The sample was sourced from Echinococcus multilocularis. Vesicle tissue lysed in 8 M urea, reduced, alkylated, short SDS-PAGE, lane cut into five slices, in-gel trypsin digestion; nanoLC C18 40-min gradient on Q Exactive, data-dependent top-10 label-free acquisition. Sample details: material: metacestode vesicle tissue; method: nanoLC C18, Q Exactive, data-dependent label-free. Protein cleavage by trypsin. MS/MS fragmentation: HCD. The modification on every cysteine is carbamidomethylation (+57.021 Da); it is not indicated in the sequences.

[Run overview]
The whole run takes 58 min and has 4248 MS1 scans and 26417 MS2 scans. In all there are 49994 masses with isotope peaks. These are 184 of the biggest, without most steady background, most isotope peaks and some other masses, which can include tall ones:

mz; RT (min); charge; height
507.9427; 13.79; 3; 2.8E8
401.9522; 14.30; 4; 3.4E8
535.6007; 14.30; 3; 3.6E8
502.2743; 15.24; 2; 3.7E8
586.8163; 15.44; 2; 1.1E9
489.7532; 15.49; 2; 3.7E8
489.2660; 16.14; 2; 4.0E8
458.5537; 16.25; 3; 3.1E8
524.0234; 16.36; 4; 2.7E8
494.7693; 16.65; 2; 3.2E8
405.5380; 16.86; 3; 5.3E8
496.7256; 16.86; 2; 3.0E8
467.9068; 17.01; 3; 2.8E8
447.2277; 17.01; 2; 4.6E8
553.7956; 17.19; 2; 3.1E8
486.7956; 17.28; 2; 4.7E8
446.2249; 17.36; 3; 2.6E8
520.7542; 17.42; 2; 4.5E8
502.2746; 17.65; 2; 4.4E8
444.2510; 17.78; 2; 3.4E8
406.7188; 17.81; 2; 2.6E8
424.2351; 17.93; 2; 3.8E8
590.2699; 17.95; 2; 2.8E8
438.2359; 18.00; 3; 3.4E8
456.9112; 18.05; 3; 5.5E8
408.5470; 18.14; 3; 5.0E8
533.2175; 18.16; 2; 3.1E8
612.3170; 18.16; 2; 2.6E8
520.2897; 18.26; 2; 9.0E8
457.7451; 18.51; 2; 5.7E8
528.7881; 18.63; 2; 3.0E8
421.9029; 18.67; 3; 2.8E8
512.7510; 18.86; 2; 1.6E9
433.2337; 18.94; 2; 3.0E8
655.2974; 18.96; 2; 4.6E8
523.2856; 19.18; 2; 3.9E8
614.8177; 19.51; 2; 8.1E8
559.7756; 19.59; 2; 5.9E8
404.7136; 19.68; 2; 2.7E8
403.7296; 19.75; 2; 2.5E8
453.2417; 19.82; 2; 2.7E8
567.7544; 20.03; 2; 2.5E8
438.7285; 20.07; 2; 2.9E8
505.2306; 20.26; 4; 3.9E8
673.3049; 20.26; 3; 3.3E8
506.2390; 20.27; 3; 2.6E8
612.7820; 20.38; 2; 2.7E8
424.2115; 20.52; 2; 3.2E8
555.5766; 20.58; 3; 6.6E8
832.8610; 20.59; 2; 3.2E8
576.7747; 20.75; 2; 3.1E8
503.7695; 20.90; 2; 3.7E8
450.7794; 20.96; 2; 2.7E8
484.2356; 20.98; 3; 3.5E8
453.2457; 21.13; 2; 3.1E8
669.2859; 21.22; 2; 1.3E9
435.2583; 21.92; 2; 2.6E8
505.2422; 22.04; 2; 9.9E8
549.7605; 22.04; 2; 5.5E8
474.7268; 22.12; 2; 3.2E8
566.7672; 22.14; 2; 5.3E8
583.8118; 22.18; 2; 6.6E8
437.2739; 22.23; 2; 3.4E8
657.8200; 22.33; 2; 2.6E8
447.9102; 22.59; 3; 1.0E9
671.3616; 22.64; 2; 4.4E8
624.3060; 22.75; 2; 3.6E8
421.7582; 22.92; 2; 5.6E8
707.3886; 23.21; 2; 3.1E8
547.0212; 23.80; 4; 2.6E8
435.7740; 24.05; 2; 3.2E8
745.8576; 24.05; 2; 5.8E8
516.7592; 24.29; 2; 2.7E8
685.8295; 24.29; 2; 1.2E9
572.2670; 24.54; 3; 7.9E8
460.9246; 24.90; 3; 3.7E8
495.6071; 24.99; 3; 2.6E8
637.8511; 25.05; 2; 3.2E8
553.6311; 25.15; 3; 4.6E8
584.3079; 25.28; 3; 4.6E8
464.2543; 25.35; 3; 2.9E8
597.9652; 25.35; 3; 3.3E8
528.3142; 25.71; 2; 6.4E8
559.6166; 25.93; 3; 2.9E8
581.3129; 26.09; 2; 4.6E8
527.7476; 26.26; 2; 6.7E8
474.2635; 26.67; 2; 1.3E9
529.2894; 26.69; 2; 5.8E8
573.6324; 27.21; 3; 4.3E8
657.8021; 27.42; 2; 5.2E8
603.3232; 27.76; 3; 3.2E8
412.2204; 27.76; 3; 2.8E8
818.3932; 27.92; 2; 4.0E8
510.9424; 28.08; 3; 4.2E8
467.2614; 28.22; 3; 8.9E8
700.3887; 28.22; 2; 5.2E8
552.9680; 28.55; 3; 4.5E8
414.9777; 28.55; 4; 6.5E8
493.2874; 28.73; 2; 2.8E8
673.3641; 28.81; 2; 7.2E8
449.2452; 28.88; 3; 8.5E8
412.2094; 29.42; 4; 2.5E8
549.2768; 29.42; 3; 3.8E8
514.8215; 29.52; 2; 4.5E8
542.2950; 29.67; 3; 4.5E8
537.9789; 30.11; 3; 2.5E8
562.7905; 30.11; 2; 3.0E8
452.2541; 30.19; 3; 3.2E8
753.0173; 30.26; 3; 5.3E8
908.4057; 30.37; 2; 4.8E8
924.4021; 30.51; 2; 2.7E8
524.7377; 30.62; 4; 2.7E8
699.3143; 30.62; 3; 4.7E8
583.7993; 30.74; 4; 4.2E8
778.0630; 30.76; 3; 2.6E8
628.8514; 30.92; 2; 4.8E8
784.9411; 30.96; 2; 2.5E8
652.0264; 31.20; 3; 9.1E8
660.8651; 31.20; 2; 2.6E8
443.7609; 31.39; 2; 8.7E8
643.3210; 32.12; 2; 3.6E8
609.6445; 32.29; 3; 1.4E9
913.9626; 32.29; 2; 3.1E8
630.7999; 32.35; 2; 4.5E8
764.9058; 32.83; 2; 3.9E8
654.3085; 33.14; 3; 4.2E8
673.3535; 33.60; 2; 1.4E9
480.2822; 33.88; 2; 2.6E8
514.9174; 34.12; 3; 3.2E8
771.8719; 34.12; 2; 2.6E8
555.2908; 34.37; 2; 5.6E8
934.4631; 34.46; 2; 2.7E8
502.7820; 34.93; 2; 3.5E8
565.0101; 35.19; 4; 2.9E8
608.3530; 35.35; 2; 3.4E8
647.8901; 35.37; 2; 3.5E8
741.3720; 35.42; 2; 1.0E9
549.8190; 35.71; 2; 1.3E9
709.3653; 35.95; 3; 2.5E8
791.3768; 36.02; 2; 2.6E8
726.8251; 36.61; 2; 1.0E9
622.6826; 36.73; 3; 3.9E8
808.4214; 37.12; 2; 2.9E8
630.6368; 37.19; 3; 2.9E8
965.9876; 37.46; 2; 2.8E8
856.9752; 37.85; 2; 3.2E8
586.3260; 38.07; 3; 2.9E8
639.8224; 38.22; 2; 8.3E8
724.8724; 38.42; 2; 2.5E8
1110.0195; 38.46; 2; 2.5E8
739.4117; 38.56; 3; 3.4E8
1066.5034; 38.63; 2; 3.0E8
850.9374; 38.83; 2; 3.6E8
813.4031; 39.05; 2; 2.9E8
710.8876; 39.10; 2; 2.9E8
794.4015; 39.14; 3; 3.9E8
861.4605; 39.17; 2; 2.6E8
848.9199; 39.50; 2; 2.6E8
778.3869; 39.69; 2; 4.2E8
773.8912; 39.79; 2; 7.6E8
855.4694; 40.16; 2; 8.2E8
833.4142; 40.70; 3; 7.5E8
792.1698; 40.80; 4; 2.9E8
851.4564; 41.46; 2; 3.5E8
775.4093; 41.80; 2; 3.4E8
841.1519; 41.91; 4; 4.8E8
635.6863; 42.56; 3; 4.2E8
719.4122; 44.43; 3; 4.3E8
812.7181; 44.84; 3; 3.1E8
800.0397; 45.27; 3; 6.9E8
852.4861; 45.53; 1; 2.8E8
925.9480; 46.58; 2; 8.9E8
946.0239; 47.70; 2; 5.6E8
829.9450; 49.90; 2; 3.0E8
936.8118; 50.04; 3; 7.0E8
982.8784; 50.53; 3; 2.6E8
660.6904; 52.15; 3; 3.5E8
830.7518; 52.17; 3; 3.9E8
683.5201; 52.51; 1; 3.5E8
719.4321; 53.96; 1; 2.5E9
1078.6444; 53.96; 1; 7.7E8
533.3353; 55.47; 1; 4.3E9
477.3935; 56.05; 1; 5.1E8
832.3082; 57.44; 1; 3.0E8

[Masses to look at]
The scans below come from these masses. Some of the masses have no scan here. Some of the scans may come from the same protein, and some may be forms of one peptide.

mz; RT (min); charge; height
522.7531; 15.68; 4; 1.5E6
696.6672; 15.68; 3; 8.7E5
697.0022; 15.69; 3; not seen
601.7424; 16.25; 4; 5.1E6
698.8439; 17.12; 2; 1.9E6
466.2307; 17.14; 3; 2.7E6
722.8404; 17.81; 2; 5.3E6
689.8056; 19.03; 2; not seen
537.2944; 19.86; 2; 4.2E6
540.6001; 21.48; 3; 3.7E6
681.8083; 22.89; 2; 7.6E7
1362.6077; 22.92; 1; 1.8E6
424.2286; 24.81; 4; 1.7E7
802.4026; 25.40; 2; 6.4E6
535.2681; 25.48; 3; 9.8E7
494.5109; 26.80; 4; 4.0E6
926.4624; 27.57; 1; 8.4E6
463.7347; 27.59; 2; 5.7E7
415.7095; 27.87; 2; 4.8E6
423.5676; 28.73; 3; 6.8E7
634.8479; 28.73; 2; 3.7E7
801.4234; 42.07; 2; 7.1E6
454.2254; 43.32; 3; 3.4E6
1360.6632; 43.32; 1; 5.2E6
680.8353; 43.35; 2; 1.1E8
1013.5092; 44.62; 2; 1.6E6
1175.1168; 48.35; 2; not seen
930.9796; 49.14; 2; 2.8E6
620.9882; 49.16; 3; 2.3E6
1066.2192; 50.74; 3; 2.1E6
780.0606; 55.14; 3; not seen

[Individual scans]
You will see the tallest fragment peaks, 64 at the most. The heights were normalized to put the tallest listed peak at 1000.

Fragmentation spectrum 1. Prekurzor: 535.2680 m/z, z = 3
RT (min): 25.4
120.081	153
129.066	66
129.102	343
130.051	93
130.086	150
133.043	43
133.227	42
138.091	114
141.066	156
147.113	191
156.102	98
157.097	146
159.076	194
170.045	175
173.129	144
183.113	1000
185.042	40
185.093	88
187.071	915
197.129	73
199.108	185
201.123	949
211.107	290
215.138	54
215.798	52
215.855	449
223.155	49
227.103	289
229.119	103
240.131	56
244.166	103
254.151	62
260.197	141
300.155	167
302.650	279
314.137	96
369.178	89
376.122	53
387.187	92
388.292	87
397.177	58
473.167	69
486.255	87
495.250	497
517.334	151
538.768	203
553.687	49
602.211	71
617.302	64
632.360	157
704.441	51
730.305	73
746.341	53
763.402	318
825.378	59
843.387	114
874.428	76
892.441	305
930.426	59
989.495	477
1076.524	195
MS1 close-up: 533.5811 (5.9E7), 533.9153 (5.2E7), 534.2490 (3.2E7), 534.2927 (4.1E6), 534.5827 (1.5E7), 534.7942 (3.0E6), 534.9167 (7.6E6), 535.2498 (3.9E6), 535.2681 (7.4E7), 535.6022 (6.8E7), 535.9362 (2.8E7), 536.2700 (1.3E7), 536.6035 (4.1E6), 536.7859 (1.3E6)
Labelled peaks:
mz,ion
147.113,y1
260.197,y2
388.292,y3
517.334,y4
632.360,y5
763.402,y6
892.441,y7
989.495,y8
495.250,y8^2
1076.524,y9
538.768,y9^2
229.119,b2
129.102,y1-H2O
130.086,y1-NH3
874.428,y7-H2O
211.107,b2-H2O
201.123,a2
157.097,int(VG)
159.076,int(GE-CO)
185.093,int(SP)
187.071,int(GE)
199.108,int(PE-CO)
227.103,int(PE)
300.155,int(GEI)
314.137,int(SPE)
387.187,int(GEIS)
473.167,int(PEMD)
486.255,int(DEKL)
602.211,int(PEMDE)
730.305,int(PEMDEK)
Top candidate: EVGEISPEMDEKLK [99%]
Protein: ATP synthase subunit alpha (EmuJ_000720500, A0A068Y4E4)

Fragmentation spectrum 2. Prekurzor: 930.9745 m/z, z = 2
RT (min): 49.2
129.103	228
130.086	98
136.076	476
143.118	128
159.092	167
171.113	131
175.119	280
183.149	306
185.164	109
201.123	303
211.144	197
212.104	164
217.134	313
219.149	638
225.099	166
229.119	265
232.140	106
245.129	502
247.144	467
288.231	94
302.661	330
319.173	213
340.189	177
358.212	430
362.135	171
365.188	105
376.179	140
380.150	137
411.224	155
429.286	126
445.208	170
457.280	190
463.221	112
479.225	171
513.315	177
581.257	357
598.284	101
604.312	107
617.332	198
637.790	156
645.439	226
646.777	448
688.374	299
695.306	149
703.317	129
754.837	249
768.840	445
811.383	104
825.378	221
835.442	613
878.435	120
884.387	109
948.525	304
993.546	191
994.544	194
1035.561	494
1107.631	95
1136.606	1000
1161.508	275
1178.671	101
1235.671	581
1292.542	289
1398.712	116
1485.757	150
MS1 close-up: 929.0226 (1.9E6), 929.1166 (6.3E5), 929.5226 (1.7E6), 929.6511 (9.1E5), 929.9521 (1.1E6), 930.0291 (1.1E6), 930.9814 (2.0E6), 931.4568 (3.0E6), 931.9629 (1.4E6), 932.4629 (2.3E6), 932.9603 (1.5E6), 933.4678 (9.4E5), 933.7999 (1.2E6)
Labelled peaks:
mz,ion
175.119,y1
232.140,y2
319.173,y3
617.332,y6
688.374,y7
835.442,y8
948.525,y9
1035.561,y10
1136.606,y11
1235.671,y12
1485.757,y14
247.144,b2
463.221,b4
445.208,b4-H2O
219.149,a2
201.123,int(VT)
229.119,int(VE)
136.076,Y immonium
Top candidate: FVESYVTSLFANALSGR [99%]
Protein: Large ribosomal subunit protein P1 (EmuJ_001195100, A0A068XUG9)

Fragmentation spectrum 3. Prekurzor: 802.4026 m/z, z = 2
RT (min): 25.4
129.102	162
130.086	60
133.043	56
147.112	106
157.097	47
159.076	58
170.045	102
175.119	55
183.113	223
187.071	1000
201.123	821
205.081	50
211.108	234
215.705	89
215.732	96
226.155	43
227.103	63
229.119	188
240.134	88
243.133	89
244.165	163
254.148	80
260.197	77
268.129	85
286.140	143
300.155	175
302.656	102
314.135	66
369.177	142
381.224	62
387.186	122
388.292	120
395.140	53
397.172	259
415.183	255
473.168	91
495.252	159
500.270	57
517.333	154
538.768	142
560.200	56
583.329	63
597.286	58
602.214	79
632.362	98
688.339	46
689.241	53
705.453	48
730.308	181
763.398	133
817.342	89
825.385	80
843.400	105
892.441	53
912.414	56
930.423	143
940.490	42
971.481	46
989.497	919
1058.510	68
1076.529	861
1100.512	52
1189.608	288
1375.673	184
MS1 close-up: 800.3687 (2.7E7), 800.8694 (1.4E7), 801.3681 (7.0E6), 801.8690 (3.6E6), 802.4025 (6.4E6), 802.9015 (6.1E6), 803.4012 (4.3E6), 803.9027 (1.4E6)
The same neutral mass as scan 1, in a different charge state and at about the same time. The peaks in common include that scan's y4, y5, y6, y7, y8, y8^2, y9 and y9^2.
Labelled peaks:
mz,ion
147.112,y1
260.197,y2
388.292,y3
517.333,y4
632.362,y5
763.398,y6
892.441,y7
989.497,y8
495.252,y8^2
1076.529,y9
538.768,y9^2
1189.608,y10
1375.673,y12
688.339,y12^2
229.119,b2
286.140,b3
415.183,b4
129.102,y1-H2O
130.086,y1-NH3
971.481,y8-H2O
1058.510,y9-H2O
211.108,b2-H2O
268.129,b3-H2O
397.172,b4-H2O
597.286,b6-H2O
201.123,a2
387.186,a4
157.097,int(VG)
159.076,int(GE-CO)
187.071,int(GE)
227.103,int(PE)
243.133,int(EI)
300.155,int(GEI)
314.135,int(SPE)
473.168,int(PEMD)
602.214,int(PEMDE)
730.308,int(PEMDEK)
Top candidate: EVGEISPEMDEKLK [90%]
Protein: ATP synthase subunit alpha (EmuJ_000720500, A0A068Y4E4)

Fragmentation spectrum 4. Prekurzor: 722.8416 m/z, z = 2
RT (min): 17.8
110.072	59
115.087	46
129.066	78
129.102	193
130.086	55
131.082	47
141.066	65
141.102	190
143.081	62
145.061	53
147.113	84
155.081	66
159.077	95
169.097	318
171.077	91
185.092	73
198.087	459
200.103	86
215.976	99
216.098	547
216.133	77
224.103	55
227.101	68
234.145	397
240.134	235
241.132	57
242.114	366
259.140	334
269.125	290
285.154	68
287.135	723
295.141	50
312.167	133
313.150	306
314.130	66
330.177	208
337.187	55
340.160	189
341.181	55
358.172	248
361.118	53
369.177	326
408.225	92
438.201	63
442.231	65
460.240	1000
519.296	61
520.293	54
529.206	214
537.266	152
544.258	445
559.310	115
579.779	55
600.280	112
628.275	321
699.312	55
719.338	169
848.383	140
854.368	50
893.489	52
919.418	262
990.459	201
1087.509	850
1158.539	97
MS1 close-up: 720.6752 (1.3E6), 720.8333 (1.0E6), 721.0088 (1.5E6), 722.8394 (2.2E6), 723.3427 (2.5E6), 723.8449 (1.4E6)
Labelled peaks:
mz,ion
147.113,y1
234.145,y2
460.240,y4
559.310,y5
719.338,y6
848.383,y7
919.418,y8
990.459,y9
1087.509,y10
544.258,y10^2
1158.539,y11
579.779,y11^2
159.077,b2
216.098,b3
287.135,b4
358.172,b5
129.102,y1-H2O
130.086,y1-NH3
216.133,y2-H2O
442.231,y4-H2O
141.066,b2-H2O
198.087,b3-H2O
269.125,b4-H2O
340.160,b5-H2O
131.082,a2
259.140,a4
330.177,a5
115.087,int(AA-CO)
129.066,int(GA)
141.102,int(AP-CO)
143.081,int(AA)
145.061,int(SG)
169.097,int(AP)
200.103,int(GAA)
227.101,int(PE)
240.134,int(AAP)
361.118,int(AEC)
369.177,int(PAAE)
529.206,int(PAAEC)
628.275,int(PAAECV)
Top candidate: ASGAAPAAECVPESK [99%]
Protein: Large ribosomal subunit protein P1 (EmuJ_001195100, A0A068XUG9)

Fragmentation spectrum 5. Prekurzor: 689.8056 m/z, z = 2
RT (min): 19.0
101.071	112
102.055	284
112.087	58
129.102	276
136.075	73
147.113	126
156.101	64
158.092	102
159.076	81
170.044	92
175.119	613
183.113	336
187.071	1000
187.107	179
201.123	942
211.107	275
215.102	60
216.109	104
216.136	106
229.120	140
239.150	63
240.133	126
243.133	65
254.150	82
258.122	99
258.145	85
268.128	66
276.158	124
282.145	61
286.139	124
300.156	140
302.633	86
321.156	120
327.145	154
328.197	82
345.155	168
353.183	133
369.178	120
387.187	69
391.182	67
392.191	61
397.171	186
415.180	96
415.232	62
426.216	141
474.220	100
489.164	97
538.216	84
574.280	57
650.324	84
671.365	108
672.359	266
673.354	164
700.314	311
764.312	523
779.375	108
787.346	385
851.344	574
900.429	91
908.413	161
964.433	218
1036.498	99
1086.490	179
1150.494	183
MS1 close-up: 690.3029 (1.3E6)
Relative to scan 1, this peptide measures about 225.19 Da lighter. Shared peaks include that scan's b2 and y1. Shifted by that mass: scan 1's y6 to 538.216 (y4 here), y8 to 764.312 (y6 here), y9 to 851.344 (y7 here).
Labelled peaks:
mz,ion
147.113,y1
276.158,y2
391.182,y3
538.216,y4
764.312,y6
851.344,y7
964.433,y8
1150.494,y10
229.120,b2
286.139,b3
415.180,b4
129.102,y1-H2O
474.220,y4-CH4SO
700.314,y6-CH4SO
787.346,y7-CH4SO
900.429,y8-CH4SO
1086.490,y10-CH4SO
211.107,b2-H2O
268.128,b3-H2O
397.171,b4-H2O
102.055,a1
201.123,a2
258.145,a3
387.187,a4
282.145,int(GEI-H2O)
300.156,int(GEI)
489.164,int(PEM(ox)D)
Top candidate: EVGEISPEM(ox)DEK [99%]
Protein: ATP synthase subunit alpha (EmuJ_000720500, A0A068Y4E4)

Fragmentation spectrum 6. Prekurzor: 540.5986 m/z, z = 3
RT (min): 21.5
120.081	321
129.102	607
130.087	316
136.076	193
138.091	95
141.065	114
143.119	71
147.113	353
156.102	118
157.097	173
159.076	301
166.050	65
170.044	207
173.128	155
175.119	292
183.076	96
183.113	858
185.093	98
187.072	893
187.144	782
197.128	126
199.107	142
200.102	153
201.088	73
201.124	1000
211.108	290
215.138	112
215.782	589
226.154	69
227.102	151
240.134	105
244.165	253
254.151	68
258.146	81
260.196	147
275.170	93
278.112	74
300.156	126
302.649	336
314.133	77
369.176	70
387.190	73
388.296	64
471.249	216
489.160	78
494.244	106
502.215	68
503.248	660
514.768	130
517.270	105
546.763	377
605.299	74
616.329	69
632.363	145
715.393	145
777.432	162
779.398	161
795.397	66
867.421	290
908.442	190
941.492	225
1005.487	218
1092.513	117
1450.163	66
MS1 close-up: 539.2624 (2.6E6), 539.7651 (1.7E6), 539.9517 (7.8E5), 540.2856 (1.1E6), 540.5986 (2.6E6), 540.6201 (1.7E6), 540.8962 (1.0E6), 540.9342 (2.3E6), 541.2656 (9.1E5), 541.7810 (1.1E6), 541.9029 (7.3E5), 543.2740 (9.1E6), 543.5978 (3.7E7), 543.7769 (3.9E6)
Relative to scan 3, this peptide measures about 15.98 Da heavier. The peaks in common include that scan's y1, y2, y3 and y5. Moved by the same mass, divided by the ion's charge: that scan's y6 to 779.398, y7 to 908.442, y8 to 1005.487, y8^2 to 503.248, y9 to 1092.513.
Labelled peaks:
mz,ion
147.113,y1
260.196,y2
388.296,y3
632.363,y5
779.398,y6
908.442,y7
1005.487,y8
503.248,y8^2
1092.513,y9
546.763,y9^2
129.102,y1-H2O
130.087,y1-NH3
715.393,y6-CH4SO
941.492,y8-CH4SO
471.249,y8-CH4SO^2
494.244,y8-H2O^2
514.768,y9-CH4SO^2
211.108,b2-H2O
201.124,a2
258.146,a3
300.156,int(GEI)
314.133,int(SPE)
387.190,int(GEIS)
Top candidate: EVGEISPEM(ox)DEKLK [99%]
Protein: ATP synthase subunit alpha (EmuJ_000720500, A0A068Y4E4)

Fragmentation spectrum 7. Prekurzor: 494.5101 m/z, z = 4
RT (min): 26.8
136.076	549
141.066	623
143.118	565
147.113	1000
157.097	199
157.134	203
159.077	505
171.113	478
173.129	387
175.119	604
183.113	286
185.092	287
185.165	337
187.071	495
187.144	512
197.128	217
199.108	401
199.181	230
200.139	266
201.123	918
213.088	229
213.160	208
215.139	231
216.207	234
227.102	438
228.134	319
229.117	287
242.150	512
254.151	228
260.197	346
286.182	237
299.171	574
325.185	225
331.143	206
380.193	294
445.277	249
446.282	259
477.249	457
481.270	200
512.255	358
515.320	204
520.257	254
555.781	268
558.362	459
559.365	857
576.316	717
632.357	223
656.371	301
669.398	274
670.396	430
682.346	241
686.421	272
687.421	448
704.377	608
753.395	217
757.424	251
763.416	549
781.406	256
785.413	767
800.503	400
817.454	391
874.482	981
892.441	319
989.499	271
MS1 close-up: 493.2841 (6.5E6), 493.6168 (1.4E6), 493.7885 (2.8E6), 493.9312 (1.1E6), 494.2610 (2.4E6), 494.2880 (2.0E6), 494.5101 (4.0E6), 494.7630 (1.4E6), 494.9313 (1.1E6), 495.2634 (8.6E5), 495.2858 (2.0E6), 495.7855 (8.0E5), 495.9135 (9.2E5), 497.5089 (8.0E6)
Labelled peaks:
mz,ion
147.113,y1
260.197,y2
632.357,y5
892.441,y7
989.499,y8
215.139,b2
656.371,b6
785.413,b7
197.128,b2-H2O
187.144,a2
757.424,a7
Top candidate: TIREVGEISPEMDEKLK via the M+1 peak [99%]
Protein: ATP synthase subunit alpha (EmuJ_000720500, A0A068Y4E4)

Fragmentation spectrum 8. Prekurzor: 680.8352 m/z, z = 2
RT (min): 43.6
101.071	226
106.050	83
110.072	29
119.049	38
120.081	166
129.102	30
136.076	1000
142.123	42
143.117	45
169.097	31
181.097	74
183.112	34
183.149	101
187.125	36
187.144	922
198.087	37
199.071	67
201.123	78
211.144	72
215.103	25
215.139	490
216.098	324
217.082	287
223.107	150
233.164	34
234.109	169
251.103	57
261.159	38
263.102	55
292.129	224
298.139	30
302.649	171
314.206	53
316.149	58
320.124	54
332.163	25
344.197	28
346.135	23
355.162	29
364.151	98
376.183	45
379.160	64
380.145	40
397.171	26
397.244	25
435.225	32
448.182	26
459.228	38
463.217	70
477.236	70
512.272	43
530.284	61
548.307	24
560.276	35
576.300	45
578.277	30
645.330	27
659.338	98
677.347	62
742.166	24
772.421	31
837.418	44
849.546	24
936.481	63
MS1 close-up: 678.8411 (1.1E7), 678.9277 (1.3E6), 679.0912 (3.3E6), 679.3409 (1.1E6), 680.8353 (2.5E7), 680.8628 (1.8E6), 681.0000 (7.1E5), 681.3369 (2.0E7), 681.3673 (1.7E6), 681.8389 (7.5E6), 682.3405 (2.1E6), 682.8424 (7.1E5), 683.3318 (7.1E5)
Labelled peaks:
mz,ion
106.050,y1
234.109,y2
397.171,y3
215.139,b2
314.206,b3
530.284,b5
677.347,b6
216.098,y2-H2O
217.082,y2-NH3
379.160,y3-H2O
380.145,y3-NH3
397.244,b4-H2O
512.272,b5-H2O
659.338,b6-H2O
772.421,b7-H2O
187.144,a2
183.112,int(VT-H2O)
201.123,int(VT)
223.107,int(SY-CO)
233.164,int(FL-CO)
251.103,int(SY)
261.159,int(FL)
263.102,int(DF)
292.129,int(YQ)
298.139,int(VTD-H2O)
316.149,int(VTD)
364.151,int(TDF)
435.225,int(FLSS)
463.217,int(VTDF)
477.236,int(TDFL)
101.071,Q immonium
120.081,F immonium
136.076,Y immonium
Top candidate: TIVTDFLSSYQS [99%]
Protein: ATP synthase subunit alpha (EmuJ_000720500, A0A068Y4E4)

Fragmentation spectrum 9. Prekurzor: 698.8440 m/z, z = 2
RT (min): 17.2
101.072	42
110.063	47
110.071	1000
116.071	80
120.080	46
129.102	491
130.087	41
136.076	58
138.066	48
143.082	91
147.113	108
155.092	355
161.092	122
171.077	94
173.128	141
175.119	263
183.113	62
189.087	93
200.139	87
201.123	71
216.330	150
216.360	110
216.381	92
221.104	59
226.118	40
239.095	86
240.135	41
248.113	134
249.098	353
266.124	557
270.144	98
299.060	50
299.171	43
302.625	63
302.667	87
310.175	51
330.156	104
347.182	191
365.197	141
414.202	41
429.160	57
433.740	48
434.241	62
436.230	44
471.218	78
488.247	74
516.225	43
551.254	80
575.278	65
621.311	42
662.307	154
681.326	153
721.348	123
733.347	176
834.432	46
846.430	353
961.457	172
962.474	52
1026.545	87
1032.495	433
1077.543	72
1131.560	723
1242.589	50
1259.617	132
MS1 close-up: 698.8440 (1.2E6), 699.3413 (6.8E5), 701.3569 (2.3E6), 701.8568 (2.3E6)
Labelled peaks:
mz,ion
175.119,y1
488.247,y4
575.278,y5
662.307,y6
733.347,y7
846.430,y8
961.457,y9
1032.495,y10
1131.560,y11
1259.617,y12
266.124,b2
365.197,b3
436.230,b4
551.254,b5
471.218,y4-NH3
1242.589,y12-NH3
621.311,y12-H2O^2
248.113,b2-H2O
249.098,b2-NH3
347.182,b3-H2O
299.171,int(QVA)
101.072,Q immonium
110.071,H immonium
Top candidate: HQVADIASSPSER [99%]
Protein: Lamino associated polypeptide 2 emerin (EmuJ_000759500, A0A068Y5H0)

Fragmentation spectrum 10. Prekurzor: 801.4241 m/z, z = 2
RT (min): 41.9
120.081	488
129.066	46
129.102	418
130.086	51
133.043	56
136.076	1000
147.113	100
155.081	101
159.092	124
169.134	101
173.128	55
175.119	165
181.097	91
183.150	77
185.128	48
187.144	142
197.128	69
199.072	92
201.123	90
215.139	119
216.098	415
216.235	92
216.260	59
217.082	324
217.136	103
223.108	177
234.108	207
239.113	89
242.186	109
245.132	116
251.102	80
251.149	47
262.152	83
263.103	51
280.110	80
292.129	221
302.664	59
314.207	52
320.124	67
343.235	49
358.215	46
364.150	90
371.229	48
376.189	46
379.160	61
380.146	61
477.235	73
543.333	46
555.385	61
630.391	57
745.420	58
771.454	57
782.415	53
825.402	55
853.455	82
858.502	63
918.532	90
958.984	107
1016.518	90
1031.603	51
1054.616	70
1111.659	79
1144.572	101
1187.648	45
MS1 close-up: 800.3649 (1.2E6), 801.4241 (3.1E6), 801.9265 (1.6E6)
Against scan 8, the neutral mass is about 241.18 Da heavier. The peaks in common include that scan's y2. Moved by the same mass: that scan's b3 to 555.385 (b5 here), b5 to 771.454 (b7 here), b6 to 918.532 (b8 here).
Labelled peaks:
mz,ion
234.108,y2
242.186,b2
343.235,b3
555.385,b5
771.454,b7
918.532,b8
1031.603,b9
216.098,y2-H2O
217.082,y2-NH3
379.160,y3-H2O
380.146,y3-NH3
1187.648,b11-H2O
173.128,int(VT-CO)
187.144,int(TI-CO)
197.128,int(TI-H2O)
201.123,int(VT)
215.139,int(TI)
223.108,int(SY-CO)
251.102,int(SY)
263.103,int(DF)
292.129,int(YQ)
314.207,int(TIV)
364.150,int(TDF)
477.235,int(TDFL)
120.081,F immonium
136.076,Y immonium
Top candidate: LKTIVTDFLSSYQS [99%]
Protein: ATP synthase subunit alpha (EmuJ_000720500, A0A068Y4E4)

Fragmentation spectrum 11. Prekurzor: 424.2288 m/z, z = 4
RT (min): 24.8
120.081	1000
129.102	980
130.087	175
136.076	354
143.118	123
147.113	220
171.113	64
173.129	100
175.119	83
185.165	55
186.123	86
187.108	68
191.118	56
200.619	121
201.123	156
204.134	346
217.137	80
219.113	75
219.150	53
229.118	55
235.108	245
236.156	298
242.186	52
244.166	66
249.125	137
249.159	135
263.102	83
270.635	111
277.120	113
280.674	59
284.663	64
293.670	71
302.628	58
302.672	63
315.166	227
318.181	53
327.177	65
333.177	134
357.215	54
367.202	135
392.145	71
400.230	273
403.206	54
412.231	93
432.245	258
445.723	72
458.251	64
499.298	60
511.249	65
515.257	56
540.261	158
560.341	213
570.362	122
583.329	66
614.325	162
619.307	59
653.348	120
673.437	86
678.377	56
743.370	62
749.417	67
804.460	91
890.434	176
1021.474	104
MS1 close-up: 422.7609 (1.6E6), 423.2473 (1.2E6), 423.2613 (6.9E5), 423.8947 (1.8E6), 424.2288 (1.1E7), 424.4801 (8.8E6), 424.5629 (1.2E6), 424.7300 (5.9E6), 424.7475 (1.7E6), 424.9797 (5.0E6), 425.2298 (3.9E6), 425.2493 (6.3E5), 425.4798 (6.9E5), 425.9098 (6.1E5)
Labelled peaks: no assignments
Top candidate: unassigned

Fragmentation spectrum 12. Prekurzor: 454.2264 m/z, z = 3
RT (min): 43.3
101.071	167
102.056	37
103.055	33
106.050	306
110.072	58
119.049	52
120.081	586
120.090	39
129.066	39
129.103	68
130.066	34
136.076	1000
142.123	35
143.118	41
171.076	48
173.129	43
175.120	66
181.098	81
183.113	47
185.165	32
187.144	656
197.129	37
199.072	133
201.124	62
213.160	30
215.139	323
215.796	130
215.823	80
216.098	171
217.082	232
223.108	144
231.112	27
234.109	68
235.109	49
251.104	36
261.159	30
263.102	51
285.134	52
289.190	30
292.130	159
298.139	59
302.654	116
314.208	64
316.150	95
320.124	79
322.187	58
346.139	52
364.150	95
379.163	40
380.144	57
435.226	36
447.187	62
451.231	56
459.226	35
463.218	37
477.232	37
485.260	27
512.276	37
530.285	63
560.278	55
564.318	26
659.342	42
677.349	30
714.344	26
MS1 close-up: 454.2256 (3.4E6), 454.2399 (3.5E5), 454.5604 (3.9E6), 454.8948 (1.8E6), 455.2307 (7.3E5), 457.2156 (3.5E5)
Same neutral mass as scan 8, in a different charge state and at about the same time. Recurring here: scan 8's b2, b3, b5, b6, y1 and y2.
Labelled peaks:
mz,ion
106.050,y1
234.109,y2
215.139,b2
314.208,b3
530.285,b5
677.349,b6
216.098,y2-H2O
217.082,y2-NH3
379.163,y3-H2O
380.144,y3-NH3
197.129,b2-H2O
512.276,b5-H2O
659.342,b6-H2O
187.144,a2
173.129,int(VT-CO)
183.113,int(VT-H2O)
185.165,int(IV-CO)
201.124,int(VT)
213.160,int(IV)
223.108,int(SY-CO)
235.109,int(DF-CO)
251.104,int(SY)
261.159,int(FL)
263.102,int(DF)
292.130,int(YQ)
298.139,int(VTD-H2O)
316.150,int(VTD)
346.139,int(TDF-H2O)
364.150,int(TDF)
435.226,int(FLSS)
463.218,int(VTDF)
477.232,int(TDFL)
101.071,Q immonium
120.081,F immonium
136.076,Y immonium
Top candidate: TIVTDFLSSYQS [99%]
Protein: ATP synthase subunit alpha (EmuJ_000720500, A0A068Y4E4)

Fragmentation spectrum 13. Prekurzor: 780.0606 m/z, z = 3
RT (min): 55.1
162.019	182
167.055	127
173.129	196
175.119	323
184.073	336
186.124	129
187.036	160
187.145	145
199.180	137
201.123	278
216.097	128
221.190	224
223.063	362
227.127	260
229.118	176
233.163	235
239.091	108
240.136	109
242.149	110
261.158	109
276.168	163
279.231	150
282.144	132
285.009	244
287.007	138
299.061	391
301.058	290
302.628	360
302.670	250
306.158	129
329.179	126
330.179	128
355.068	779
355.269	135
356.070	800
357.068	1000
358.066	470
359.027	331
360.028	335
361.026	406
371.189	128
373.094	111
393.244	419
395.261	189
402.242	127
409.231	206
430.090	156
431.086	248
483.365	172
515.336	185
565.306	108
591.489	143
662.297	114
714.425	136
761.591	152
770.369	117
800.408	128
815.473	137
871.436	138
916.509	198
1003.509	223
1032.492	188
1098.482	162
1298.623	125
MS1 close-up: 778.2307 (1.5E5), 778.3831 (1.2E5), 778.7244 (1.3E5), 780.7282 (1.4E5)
Labelled peaks:
mz,ion
175.119,y1
402.242,y3
515.336,y4
714.425,y6
815.473,y7
916.509,y8
229.118,b2
371.189,b4
282.144,b3-H2O
201.123,a2
Top candidate: EVAAFAQFGSDLDATTQALLNR [90%]
Protein: ATP synthase subunit alpha (EmuJ_000720500, A0A068Y4E4)

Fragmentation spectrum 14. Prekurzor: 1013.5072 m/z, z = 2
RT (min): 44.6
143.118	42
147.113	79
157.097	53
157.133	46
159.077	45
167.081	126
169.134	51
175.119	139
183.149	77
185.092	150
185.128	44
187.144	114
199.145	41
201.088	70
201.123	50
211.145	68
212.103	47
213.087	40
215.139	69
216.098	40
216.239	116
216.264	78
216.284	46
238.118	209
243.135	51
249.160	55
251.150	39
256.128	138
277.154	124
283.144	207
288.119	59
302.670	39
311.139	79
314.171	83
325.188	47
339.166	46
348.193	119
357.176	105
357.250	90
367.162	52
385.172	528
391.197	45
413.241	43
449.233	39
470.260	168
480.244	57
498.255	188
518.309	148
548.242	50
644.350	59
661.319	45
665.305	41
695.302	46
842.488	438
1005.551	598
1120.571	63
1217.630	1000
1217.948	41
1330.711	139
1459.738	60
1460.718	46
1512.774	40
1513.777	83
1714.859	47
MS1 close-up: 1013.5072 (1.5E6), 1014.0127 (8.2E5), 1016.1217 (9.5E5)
Labelled peaks:
mz,ion
175.119,y1
518.309,y4
842.488,y8
1005.551,y9
1120.571,y10
1217.630,y11
1330.711,y12
311.139,b2
695.302,b6
1512.774,y14-H2O
1513.777,y14-NH3
283.144,a2
157.097,int(PS-CO)
159.077,int(SA)
167.081,int(PS-H2O)
183.149,int(LP-CO)
185.092,int(PS)
201.088,int(AE)
211.145,int(LP)
212.103,int(PGG)
213.087,int(PD)
215.139,int(EL-CO)
238.118,int(PSA-H2O)
243.135,int(EL)
256.128,int(PSA)
288.119,int(SAE)
314.171,int(AEL)
325.188,int(PGGL)
385.172,int(PSAE)
498.255,int(PSAEL)
Top candidate: YFPSAELPDYPGGLPVFR via the M+1 peak [99%]
Protein: Lamino associated polypeptide 2 emerin (EmuJ_000759500, A0A068Y5H0)

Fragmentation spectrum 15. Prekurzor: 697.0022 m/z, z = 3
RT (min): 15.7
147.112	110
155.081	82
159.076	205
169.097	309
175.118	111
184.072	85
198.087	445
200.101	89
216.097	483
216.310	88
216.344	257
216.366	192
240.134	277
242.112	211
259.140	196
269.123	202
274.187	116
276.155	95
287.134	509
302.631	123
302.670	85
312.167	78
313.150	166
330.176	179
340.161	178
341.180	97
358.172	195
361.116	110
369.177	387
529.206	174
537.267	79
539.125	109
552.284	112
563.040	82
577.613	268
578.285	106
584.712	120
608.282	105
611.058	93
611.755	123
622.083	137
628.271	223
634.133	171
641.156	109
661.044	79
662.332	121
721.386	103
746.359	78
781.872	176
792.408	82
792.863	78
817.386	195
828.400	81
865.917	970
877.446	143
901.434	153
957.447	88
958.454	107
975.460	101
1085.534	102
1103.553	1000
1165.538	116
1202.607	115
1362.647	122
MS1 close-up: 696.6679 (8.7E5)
Labelled peaks:
mz,ion
147.112,y1
276.155,y2
662.332,y5
1103.553,y9
552.284,y9^2
1362.647,y11
746.359,y12^2
781.872,y13^2
817.386,y14^2
865.917,y15^2
901.434,y16^2
159.076,b2
216.097,b3
287.134,b4
358.172,b5
1085.534,y9-H2O
198.087,b3-H2O
269.123,b4-H2O
340.161,b5-H2O
259.140,a4
330.176,a5
169.097,int(AP)
200.101,int(GAA)
240.134,int(AAP)
361.116,int(AEC)
369.177,int(PAAE)
529.206,int(PAAEC)
628.271,int(PAAECV)
Top candidate: ASGAAPAAECVPESKKEEEK via the M+1 peak [99%]
Protein: Large ribosomal subunit protein P1 (EmuJ_001195100, A0A068XUG9)

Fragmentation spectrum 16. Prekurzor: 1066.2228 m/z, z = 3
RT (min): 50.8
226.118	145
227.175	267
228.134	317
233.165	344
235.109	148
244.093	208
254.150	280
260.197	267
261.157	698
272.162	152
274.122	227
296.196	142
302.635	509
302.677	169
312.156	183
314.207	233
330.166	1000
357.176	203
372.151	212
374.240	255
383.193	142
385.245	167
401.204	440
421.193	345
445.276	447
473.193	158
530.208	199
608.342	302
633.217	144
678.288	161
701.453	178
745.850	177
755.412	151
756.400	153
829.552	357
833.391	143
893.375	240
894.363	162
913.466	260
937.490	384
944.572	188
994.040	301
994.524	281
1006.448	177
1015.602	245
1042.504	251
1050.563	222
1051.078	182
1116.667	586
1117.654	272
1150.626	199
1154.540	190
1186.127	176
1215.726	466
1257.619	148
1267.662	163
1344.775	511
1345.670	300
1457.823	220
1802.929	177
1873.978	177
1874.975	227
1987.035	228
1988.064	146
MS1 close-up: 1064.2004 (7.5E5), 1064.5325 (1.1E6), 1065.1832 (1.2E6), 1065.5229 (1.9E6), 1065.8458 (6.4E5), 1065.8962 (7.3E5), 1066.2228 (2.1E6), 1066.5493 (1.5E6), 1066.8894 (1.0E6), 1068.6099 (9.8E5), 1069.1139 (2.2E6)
Labelled peaks:
mz,ion
260.197,y2
701.453,y6
829.552,y7
944.572,y8
1015.602,y9
1116.667,y10
1215.726,y11
1344.775,y12
1802.929,y16
1873.978,y17
937.490,y17^2
1987.035,y18
994.040,y18^2
1050.563,y19^2
1150.626,y21^2
1267.662,y23^2
330.166,b3
401.204,b4
312.156,b3-H2O
383.193,b4-H2O
254.150,int(ASL-H2O)
272.162,int(ASL)
296.196,int(SLI-H2O)
314.207,int(SLI)
385.245,int(ASLI)
1874.975,y17 13C
Top candidate: SEIACTYASLILADDDIEVTADKLNTLLK via the M+1 peak [99%]
Protein: Large ribosomal subunit protein P1 (EmuJ_001195100, A0A068XUG9)

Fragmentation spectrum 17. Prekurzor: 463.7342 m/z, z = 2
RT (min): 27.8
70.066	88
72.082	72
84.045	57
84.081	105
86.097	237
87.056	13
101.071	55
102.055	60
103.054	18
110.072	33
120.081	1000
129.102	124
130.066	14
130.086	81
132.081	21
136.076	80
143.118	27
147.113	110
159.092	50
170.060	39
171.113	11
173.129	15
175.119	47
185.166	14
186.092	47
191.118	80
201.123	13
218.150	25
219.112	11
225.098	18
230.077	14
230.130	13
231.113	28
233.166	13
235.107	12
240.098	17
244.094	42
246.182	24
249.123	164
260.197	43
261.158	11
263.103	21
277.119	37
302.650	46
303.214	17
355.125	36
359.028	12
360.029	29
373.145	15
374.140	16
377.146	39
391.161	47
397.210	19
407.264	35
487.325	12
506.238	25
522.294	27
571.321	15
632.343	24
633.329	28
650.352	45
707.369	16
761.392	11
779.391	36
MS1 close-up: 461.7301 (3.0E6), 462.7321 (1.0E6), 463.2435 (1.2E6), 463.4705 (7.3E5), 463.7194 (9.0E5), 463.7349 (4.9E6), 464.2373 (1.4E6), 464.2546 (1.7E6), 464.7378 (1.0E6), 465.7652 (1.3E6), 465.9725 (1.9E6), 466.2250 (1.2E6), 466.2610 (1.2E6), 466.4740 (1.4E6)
Labelled peaks:
mz,ion
147.113,y1
260.197,y2
407.264,y3
522.294,y4
650.352,y5
779.391,y6
277.119,b2
129.102,y1-H2O
130.086,y1-NH3
632.343,y5-H2O
633.329,y5-NH3
761.392,y6-H2O
249.123,a2
233.166,int(FL-CO)
235.107,int(DF-CO)
244.094,int(QD)
261.158,int(FL)
263.103,int(DF)
391.161,int(QDF)
84.045,E-H2O immonium
84.081,K-NH3 immonium
86.097,L/I immonium
101.071,Q immonium
102.055,E immonium
120.081,F immonium
Top candidate: FEQDFLK [99%]
Protein: ATP synthase subunit alpha (EmuJ_000720500, A0A068Y4E4)

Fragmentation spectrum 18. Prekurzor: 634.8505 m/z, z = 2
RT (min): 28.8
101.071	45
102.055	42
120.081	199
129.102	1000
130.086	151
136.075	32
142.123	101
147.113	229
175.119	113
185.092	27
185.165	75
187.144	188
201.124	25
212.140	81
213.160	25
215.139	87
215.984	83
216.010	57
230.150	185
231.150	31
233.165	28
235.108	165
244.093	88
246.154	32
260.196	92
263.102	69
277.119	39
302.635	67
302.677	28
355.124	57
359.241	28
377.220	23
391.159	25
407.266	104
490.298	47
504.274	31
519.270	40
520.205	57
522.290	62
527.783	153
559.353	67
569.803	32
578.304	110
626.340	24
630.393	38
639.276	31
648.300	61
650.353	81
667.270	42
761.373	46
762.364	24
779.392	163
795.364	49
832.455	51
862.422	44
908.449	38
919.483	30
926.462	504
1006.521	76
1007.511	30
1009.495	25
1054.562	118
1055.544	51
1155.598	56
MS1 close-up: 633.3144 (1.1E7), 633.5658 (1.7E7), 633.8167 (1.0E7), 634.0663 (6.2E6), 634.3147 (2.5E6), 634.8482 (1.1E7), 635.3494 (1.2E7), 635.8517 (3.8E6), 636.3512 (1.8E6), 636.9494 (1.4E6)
Compared with scan 17, the neutral mass is about 342.23 Da heavier. The peaks in common include that scan's y1, y2, y3, y4, y5 and y6.
Labelled peaks:
mz,ion
147.113,y1
260.196,y2
407.266,y3
522.290,y4
650.353,y5
779.392,y6
926.462,y7
1054.562,y8
527.783,y8^2
1155.598,y9
578.304,y9^2
215.139,b2
490.298,b4
862.422,b7
1009.495,b8
129.102,y1-H2O
130.086,y1-NH3
504.274,y4-H2O
761.373,y6-H2O
762.364,y6-NH3
908.449,y7-H2O
519.270,y8-NH3^2
569.803,y9-NH3^2
187.144,a2
626.340,prec-NH3^2
212.140,int(TK-H2O)
230.150,int(TK)
235.108,int(DF-CO)
244.093,int(QD)
263.102,int(DF)
277.119,int(FE)
377.220,int(TKF)
391.159,int(QDF)
520.205,int(FEQD)
101.071,Q immonium
102.055,E immonium
120.081,F immonium
Top candidate: ITKFEQDFLK [99%]
Protein: ATP synthase subunit alpha (EmuJ_000720500, A0A068Y4E4)

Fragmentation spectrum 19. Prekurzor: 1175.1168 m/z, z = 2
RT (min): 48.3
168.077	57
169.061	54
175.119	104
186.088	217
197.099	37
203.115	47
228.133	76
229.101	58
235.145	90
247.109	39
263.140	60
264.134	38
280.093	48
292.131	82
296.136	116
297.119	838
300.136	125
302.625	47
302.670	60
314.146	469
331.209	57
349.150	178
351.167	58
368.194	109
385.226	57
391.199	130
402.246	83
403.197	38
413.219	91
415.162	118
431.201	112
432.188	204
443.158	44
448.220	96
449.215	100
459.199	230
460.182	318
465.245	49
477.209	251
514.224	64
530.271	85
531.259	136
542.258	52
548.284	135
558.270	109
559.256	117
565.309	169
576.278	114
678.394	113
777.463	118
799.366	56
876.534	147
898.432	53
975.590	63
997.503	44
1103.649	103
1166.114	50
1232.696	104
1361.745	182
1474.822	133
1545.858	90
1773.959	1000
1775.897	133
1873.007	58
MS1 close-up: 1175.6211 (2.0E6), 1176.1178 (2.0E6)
Labelled peaks:
mz,ion
175.119,y1
331.209,y3
402.246,y4
565.309,y5
678.394,y6
777.463,y7
876.534,y8
975.590,y9
1103.649,y10
1232.696,y11
1361.745,y12
1474.822,y13
1545.858,y14
1773.959,y16
1873.007,y17
186.088,b2
314.146,b3
477.209,b4
576.278,b5
548.284,y5-NH3
168.077,b2-H2O
169.061,b2-NH3
296.136,b3-H2O
297.119,b3-NH3
459.199,b4-H2O
460.182,b4-NH3
558.270,b5-H2O
559.256,b5-NH3
449.215,a4
1166.114,prec-H2O^2
228.133,int(QV)
229.101,int(PM)
235.145,int(YV-CO)
263.140,int(YV)
264.134,int(QY-CO)
292.131,int(QY)
300.136,int(PMA)
349.150,int(GQY)
391.199,int(QYV)
413.219,int(PMAI)
448.220,int(GQYV)
Top candidate: QGQYVPMAIEEQVVVIYAGVR [99%]
Protein: ATP synthase subunit alpha (EmuJ_000720500, A0A068Y4E4)

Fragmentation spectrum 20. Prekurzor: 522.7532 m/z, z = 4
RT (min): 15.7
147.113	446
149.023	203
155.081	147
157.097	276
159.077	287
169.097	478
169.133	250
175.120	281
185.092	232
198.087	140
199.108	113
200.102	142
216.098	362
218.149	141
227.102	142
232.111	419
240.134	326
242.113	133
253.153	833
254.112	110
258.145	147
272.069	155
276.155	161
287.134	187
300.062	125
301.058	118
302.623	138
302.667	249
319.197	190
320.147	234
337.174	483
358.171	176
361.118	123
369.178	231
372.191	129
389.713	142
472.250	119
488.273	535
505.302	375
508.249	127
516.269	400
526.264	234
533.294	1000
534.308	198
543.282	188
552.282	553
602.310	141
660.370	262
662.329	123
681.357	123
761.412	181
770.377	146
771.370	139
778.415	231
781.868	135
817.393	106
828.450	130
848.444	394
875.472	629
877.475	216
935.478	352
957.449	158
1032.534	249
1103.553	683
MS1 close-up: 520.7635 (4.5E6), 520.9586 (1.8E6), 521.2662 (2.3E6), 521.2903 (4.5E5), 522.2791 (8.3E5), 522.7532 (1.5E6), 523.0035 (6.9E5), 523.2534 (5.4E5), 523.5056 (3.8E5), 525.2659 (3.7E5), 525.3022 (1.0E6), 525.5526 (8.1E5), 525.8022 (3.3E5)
Relative to scan 4, this peptide measures about 643.32 Da heavier. Shared peaks include scan 4's b2, b3, b4, b5 and y1. Shifted by that mass: that scan's y2 to 877.475 (y7 here), y4 to 1103.553 (y9 here).
Labelled peaks:
mz,ion
147.113,y1
276.155,y2
662.329,y5
877.475,y7
1103.553,y9
552.282,y9^2
781.868,y13^2
817.393,y14^2
159.077,b2
216.098,b3
287.134,b4
358.171,b5
526.264,b7
258.145,y2-H2O
543.282,y9-H2O^2
198.087,b3-H2O
508.249,b7-H2O
200.102,int(GAA)
240.134,int(AAP)
361.118,int(AEC)
369.178,int(PAAE)
Top candidate: ASGAAPAAECVPESKKEEEK [99%]
Protein: Large ribosomal subunit protein P1 (EmuJ_001195100, A0A068XUG9)

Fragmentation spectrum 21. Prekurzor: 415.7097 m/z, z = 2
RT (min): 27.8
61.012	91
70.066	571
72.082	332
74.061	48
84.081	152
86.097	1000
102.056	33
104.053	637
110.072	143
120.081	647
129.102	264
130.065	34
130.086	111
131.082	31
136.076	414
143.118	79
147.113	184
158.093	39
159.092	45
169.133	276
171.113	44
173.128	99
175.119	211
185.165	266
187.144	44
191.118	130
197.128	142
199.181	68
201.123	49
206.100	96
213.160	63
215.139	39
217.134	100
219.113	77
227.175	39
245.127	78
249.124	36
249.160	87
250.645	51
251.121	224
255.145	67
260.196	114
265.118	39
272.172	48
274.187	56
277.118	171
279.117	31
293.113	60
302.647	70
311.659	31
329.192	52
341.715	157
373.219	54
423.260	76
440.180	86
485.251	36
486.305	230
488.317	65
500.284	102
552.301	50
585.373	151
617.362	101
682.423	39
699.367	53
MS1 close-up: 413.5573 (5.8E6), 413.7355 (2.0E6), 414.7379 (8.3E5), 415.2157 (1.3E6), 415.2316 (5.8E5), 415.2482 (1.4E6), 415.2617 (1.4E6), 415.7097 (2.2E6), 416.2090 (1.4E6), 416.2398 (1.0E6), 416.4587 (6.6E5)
Labelled peaks: no assignments
Top candidate: unknown

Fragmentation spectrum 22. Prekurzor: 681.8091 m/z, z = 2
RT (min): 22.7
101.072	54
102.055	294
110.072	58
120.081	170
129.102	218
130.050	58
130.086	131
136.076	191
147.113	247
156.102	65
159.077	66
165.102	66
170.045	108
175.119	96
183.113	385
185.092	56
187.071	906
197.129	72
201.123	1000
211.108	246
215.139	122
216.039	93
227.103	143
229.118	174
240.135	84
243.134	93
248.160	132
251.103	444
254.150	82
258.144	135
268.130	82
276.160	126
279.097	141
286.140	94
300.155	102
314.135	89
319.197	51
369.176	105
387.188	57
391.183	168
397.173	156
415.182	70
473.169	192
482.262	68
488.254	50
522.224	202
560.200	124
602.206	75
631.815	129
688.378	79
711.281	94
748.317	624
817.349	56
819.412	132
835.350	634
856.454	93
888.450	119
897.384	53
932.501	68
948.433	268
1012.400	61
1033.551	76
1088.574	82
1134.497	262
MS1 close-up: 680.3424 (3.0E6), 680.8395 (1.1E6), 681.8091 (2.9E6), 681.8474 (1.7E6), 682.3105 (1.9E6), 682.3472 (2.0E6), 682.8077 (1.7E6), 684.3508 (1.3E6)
Against scan 5, the neutral mass is about 15.99 Da lighter. The peaks in common include scan 5's b2, b3, b4, y1 and y3. Moved by the same mass: that scan's y4 to 522.224, y6 to 748.317, y7 to 835.350, y8 to 948.433, y10 to 1134.497.
Labelled peaks:
mz,ion
147.113,y1
391.183,y3
522.224,y4
748.317,y6
835.350,y7
948.433,y8
1134.497,y10
229.118,b2
286.140,b3
415.182,b4
129.102,y1-H2O
130.086,y1-NH3
211.108,b2-H2O
268.130,b3-H2O
397.173,b4-H2O
102.055,a1
201.123,a2
258.144,a3
387.188,a4
159.077,int(GE-CO)
185.092,int(SP)
187.071,int(GE)
215.139,int(EI-CO)
227.103,int(PE)
243.134,int(EI)
300.155,int(GEI)
314.135,int(SPE)
473.169,int(PEMD)
Top candidate: EVGEISPEMDEK [99%]
Protein: ATP synthase subunit alpha (EmuJ_000720500, A0A068Y4E4)

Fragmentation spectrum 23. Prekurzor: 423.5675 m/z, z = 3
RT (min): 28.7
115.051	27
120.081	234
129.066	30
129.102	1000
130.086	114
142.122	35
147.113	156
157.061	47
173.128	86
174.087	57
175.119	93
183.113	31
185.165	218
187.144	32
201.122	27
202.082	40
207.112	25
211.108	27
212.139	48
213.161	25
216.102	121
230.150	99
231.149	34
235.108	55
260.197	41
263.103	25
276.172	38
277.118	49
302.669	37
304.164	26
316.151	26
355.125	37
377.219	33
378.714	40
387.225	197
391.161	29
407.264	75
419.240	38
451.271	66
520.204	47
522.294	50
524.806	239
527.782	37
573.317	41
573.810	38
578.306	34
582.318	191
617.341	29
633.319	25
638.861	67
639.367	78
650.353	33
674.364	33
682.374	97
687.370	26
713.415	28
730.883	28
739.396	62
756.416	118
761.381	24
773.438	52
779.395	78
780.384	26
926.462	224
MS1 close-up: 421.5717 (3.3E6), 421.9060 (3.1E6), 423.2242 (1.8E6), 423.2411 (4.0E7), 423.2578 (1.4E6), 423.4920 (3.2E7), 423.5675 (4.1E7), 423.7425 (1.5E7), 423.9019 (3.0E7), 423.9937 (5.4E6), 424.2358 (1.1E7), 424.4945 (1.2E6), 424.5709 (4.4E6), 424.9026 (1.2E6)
The same neutral mass as scan 18, at another charge and at about the same time. Shared peaks include scan 18's y2, y3, y4, y5, y6, y7, y8^2 and y9^2.
Labelled peaks:
mz,ion
147.113,y1
260.197,y2
407.264,y3
522.294,y4
650.353,y5
779.395,y6
926.462,y7
527.782,y8^2
578.306,y9^2
129.102,y1-H2O
130.086,y1-NH3
633.319,y5-NH3
761.381,y6-H2O
187.144,a2
377.219,int(TKF)
391.161,int(QDF)
520.204,int(FEQD)
120.081,F immonium
Top candidate: ITKFEQDFLK [99%]
Protein: ATP synthase subunit alpha (EmuJ_000720500, A0A068Y4E4)

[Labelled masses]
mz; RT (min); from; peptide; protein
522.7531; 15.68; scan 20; ASGAAPAAECVPESKKEEEK; Large ribosomal subunit protein P1 (A0A068XUG9)
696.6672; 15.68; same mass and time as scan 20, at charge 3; ASGAAPAAECVPESKKEEEK; Large ribosomal subunit protein P1 (A0A068XUG9)
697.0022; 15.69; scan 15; ASGAAPAAECVPESKKEEEK via the M+1 peak; Large ribosomal subunit protein P1 (A0A068XUG9)
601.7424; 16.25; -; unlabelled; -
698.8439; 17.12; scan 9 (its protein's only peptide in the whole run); HQVADIASSPSER; Lamino associated polypeptide 2 emerin (A0A068Y5H0) (rests on one peptide)
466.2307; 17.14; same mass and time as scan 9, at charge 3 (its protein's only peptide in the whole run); HQVADIASSPSER; Lamino associated polypeptide 2 emerin (A0A068Y5H0) (rests on one peptide)
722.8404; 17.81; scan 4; ASGAAPAAECVPESK; Large ribosomal subunit protein P1 (A0A068XUG9)
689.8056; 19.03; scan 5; EVGEISPEM(ox)DEK; ATP synthase subunit alpha (A0A068Y4E4)
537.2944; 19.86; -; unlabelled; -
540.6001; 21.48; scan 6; EVGEISPEM(ox)DEKLK; ATP synthase subunit alpha (A0A068Y4E4)
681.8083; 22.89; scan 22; EVGEISPEMDEK; ATP synthase subunit alpha (A0A068Y4E4)
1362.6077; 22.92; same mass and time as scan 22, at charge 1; EVGEISPEMDEK; ATP synthase subunit alpha (A0A068Y4E4)
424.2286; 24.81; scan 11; unlabelled; -
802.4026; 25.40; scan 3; EVGEISPEMDEKLK; ATP synthase subunit alpha (A0A068Y4E4)
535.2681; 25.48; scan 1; EVGEISPEMDEKLK; ATP synthase subunit alpha (A0A068Y4E4)
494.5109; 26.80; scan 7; TIREVGEISPEMDEKLK via the M+1 peak; ATP synthase subunit alpha (A0A068Y4E4)
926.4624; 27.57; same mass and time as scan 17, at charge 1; FEQDFLK; ATP synthase subunit alpha (A0A068Y4E4)
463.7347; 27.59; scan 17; FEQDFLK; ATP synthase subunit alpha (A0A068Y4E4)
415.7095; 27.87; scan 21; unlabelled; -
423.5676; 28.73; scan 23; ITKFEQDFLK; ATP synthase subunit alpha (A0A068Y4E4)
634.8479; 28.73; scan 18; ITKFEQDFLK; ATP synthase subunit alpha (A0A068Y4E4)
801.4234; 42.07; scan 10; LKTIVTDFLSSYQS; ATP synthase subunit alpha (A0A068Y4E4)
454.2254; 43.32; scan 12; TIVTDFLSSYQS; ATP synthase subunit alpha (A0A068Y4E4)
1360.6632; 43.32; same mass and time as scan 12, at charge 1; TIVTDFLSSYQS; ATP synthase subunit alpha (A0A068Y4E4)
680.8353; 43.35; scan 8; TIVTDFLSSYQS; ATP synthase subunit alpha (A0A068Y4E4)
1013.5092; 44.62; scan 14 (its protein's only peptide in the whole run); YFPSAELPDYPGGLPVFR via the M+1 peak; Lamino associated polypeptide 2 emerin (A0A068Y5H0) (rests on one peptide)
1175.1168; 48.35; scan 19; QGQYVPMAIEEQVVVIYAGVR; ATP synthase subunit alpha (A0A068Y4E4)
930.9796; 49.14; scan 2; FVESYVTSLFANALSGR; Large ribosomal subunit protein P1 (A0A068XUG9)
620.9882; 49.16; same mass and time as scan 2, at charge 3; FVESYVTSLFANALSGR; Large ribosomal subunit protein P1 (A0A068XUG9)
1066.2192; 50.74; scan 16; SEIACTYASLILADDDIEVTADKLNTLLK via the M+1 peak; Large ribosomal subunit protein P1 (A0A068XUG9)
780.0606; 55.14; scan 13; EVAAFAQFGSDLDATTQALLNR; ATP synthase subunit alpha (A0A068Y4E4)

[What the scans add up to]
- Scans 1, 3, 5, 6, 7, 8, 10, 12, 13, 17, 18, 19, 22 and 23: 9 peptides of ATP synthase subunit alpha (EmuJ_000720500, A0A068Y4E4). These scans cover residues 435-456, 466-486, 497-506 and 518-546 of its 546 residues.
- Scans 2, 4, 15, 16 and 20: 4 peptides of Large ribosomal subunit protein P1 (EmuJ_001195100, A0A068XUG9). These scans cover residues 5-33, 39-55 and 84-103 of its 121 residues.
- Scans 9 and 14: 2 peptides of Lamino associated polypeptide 2 emerin (EmuJ_000759500, A0A068Y5H0). These scans cover residues 103-115 and 139-156 of its 322 residues.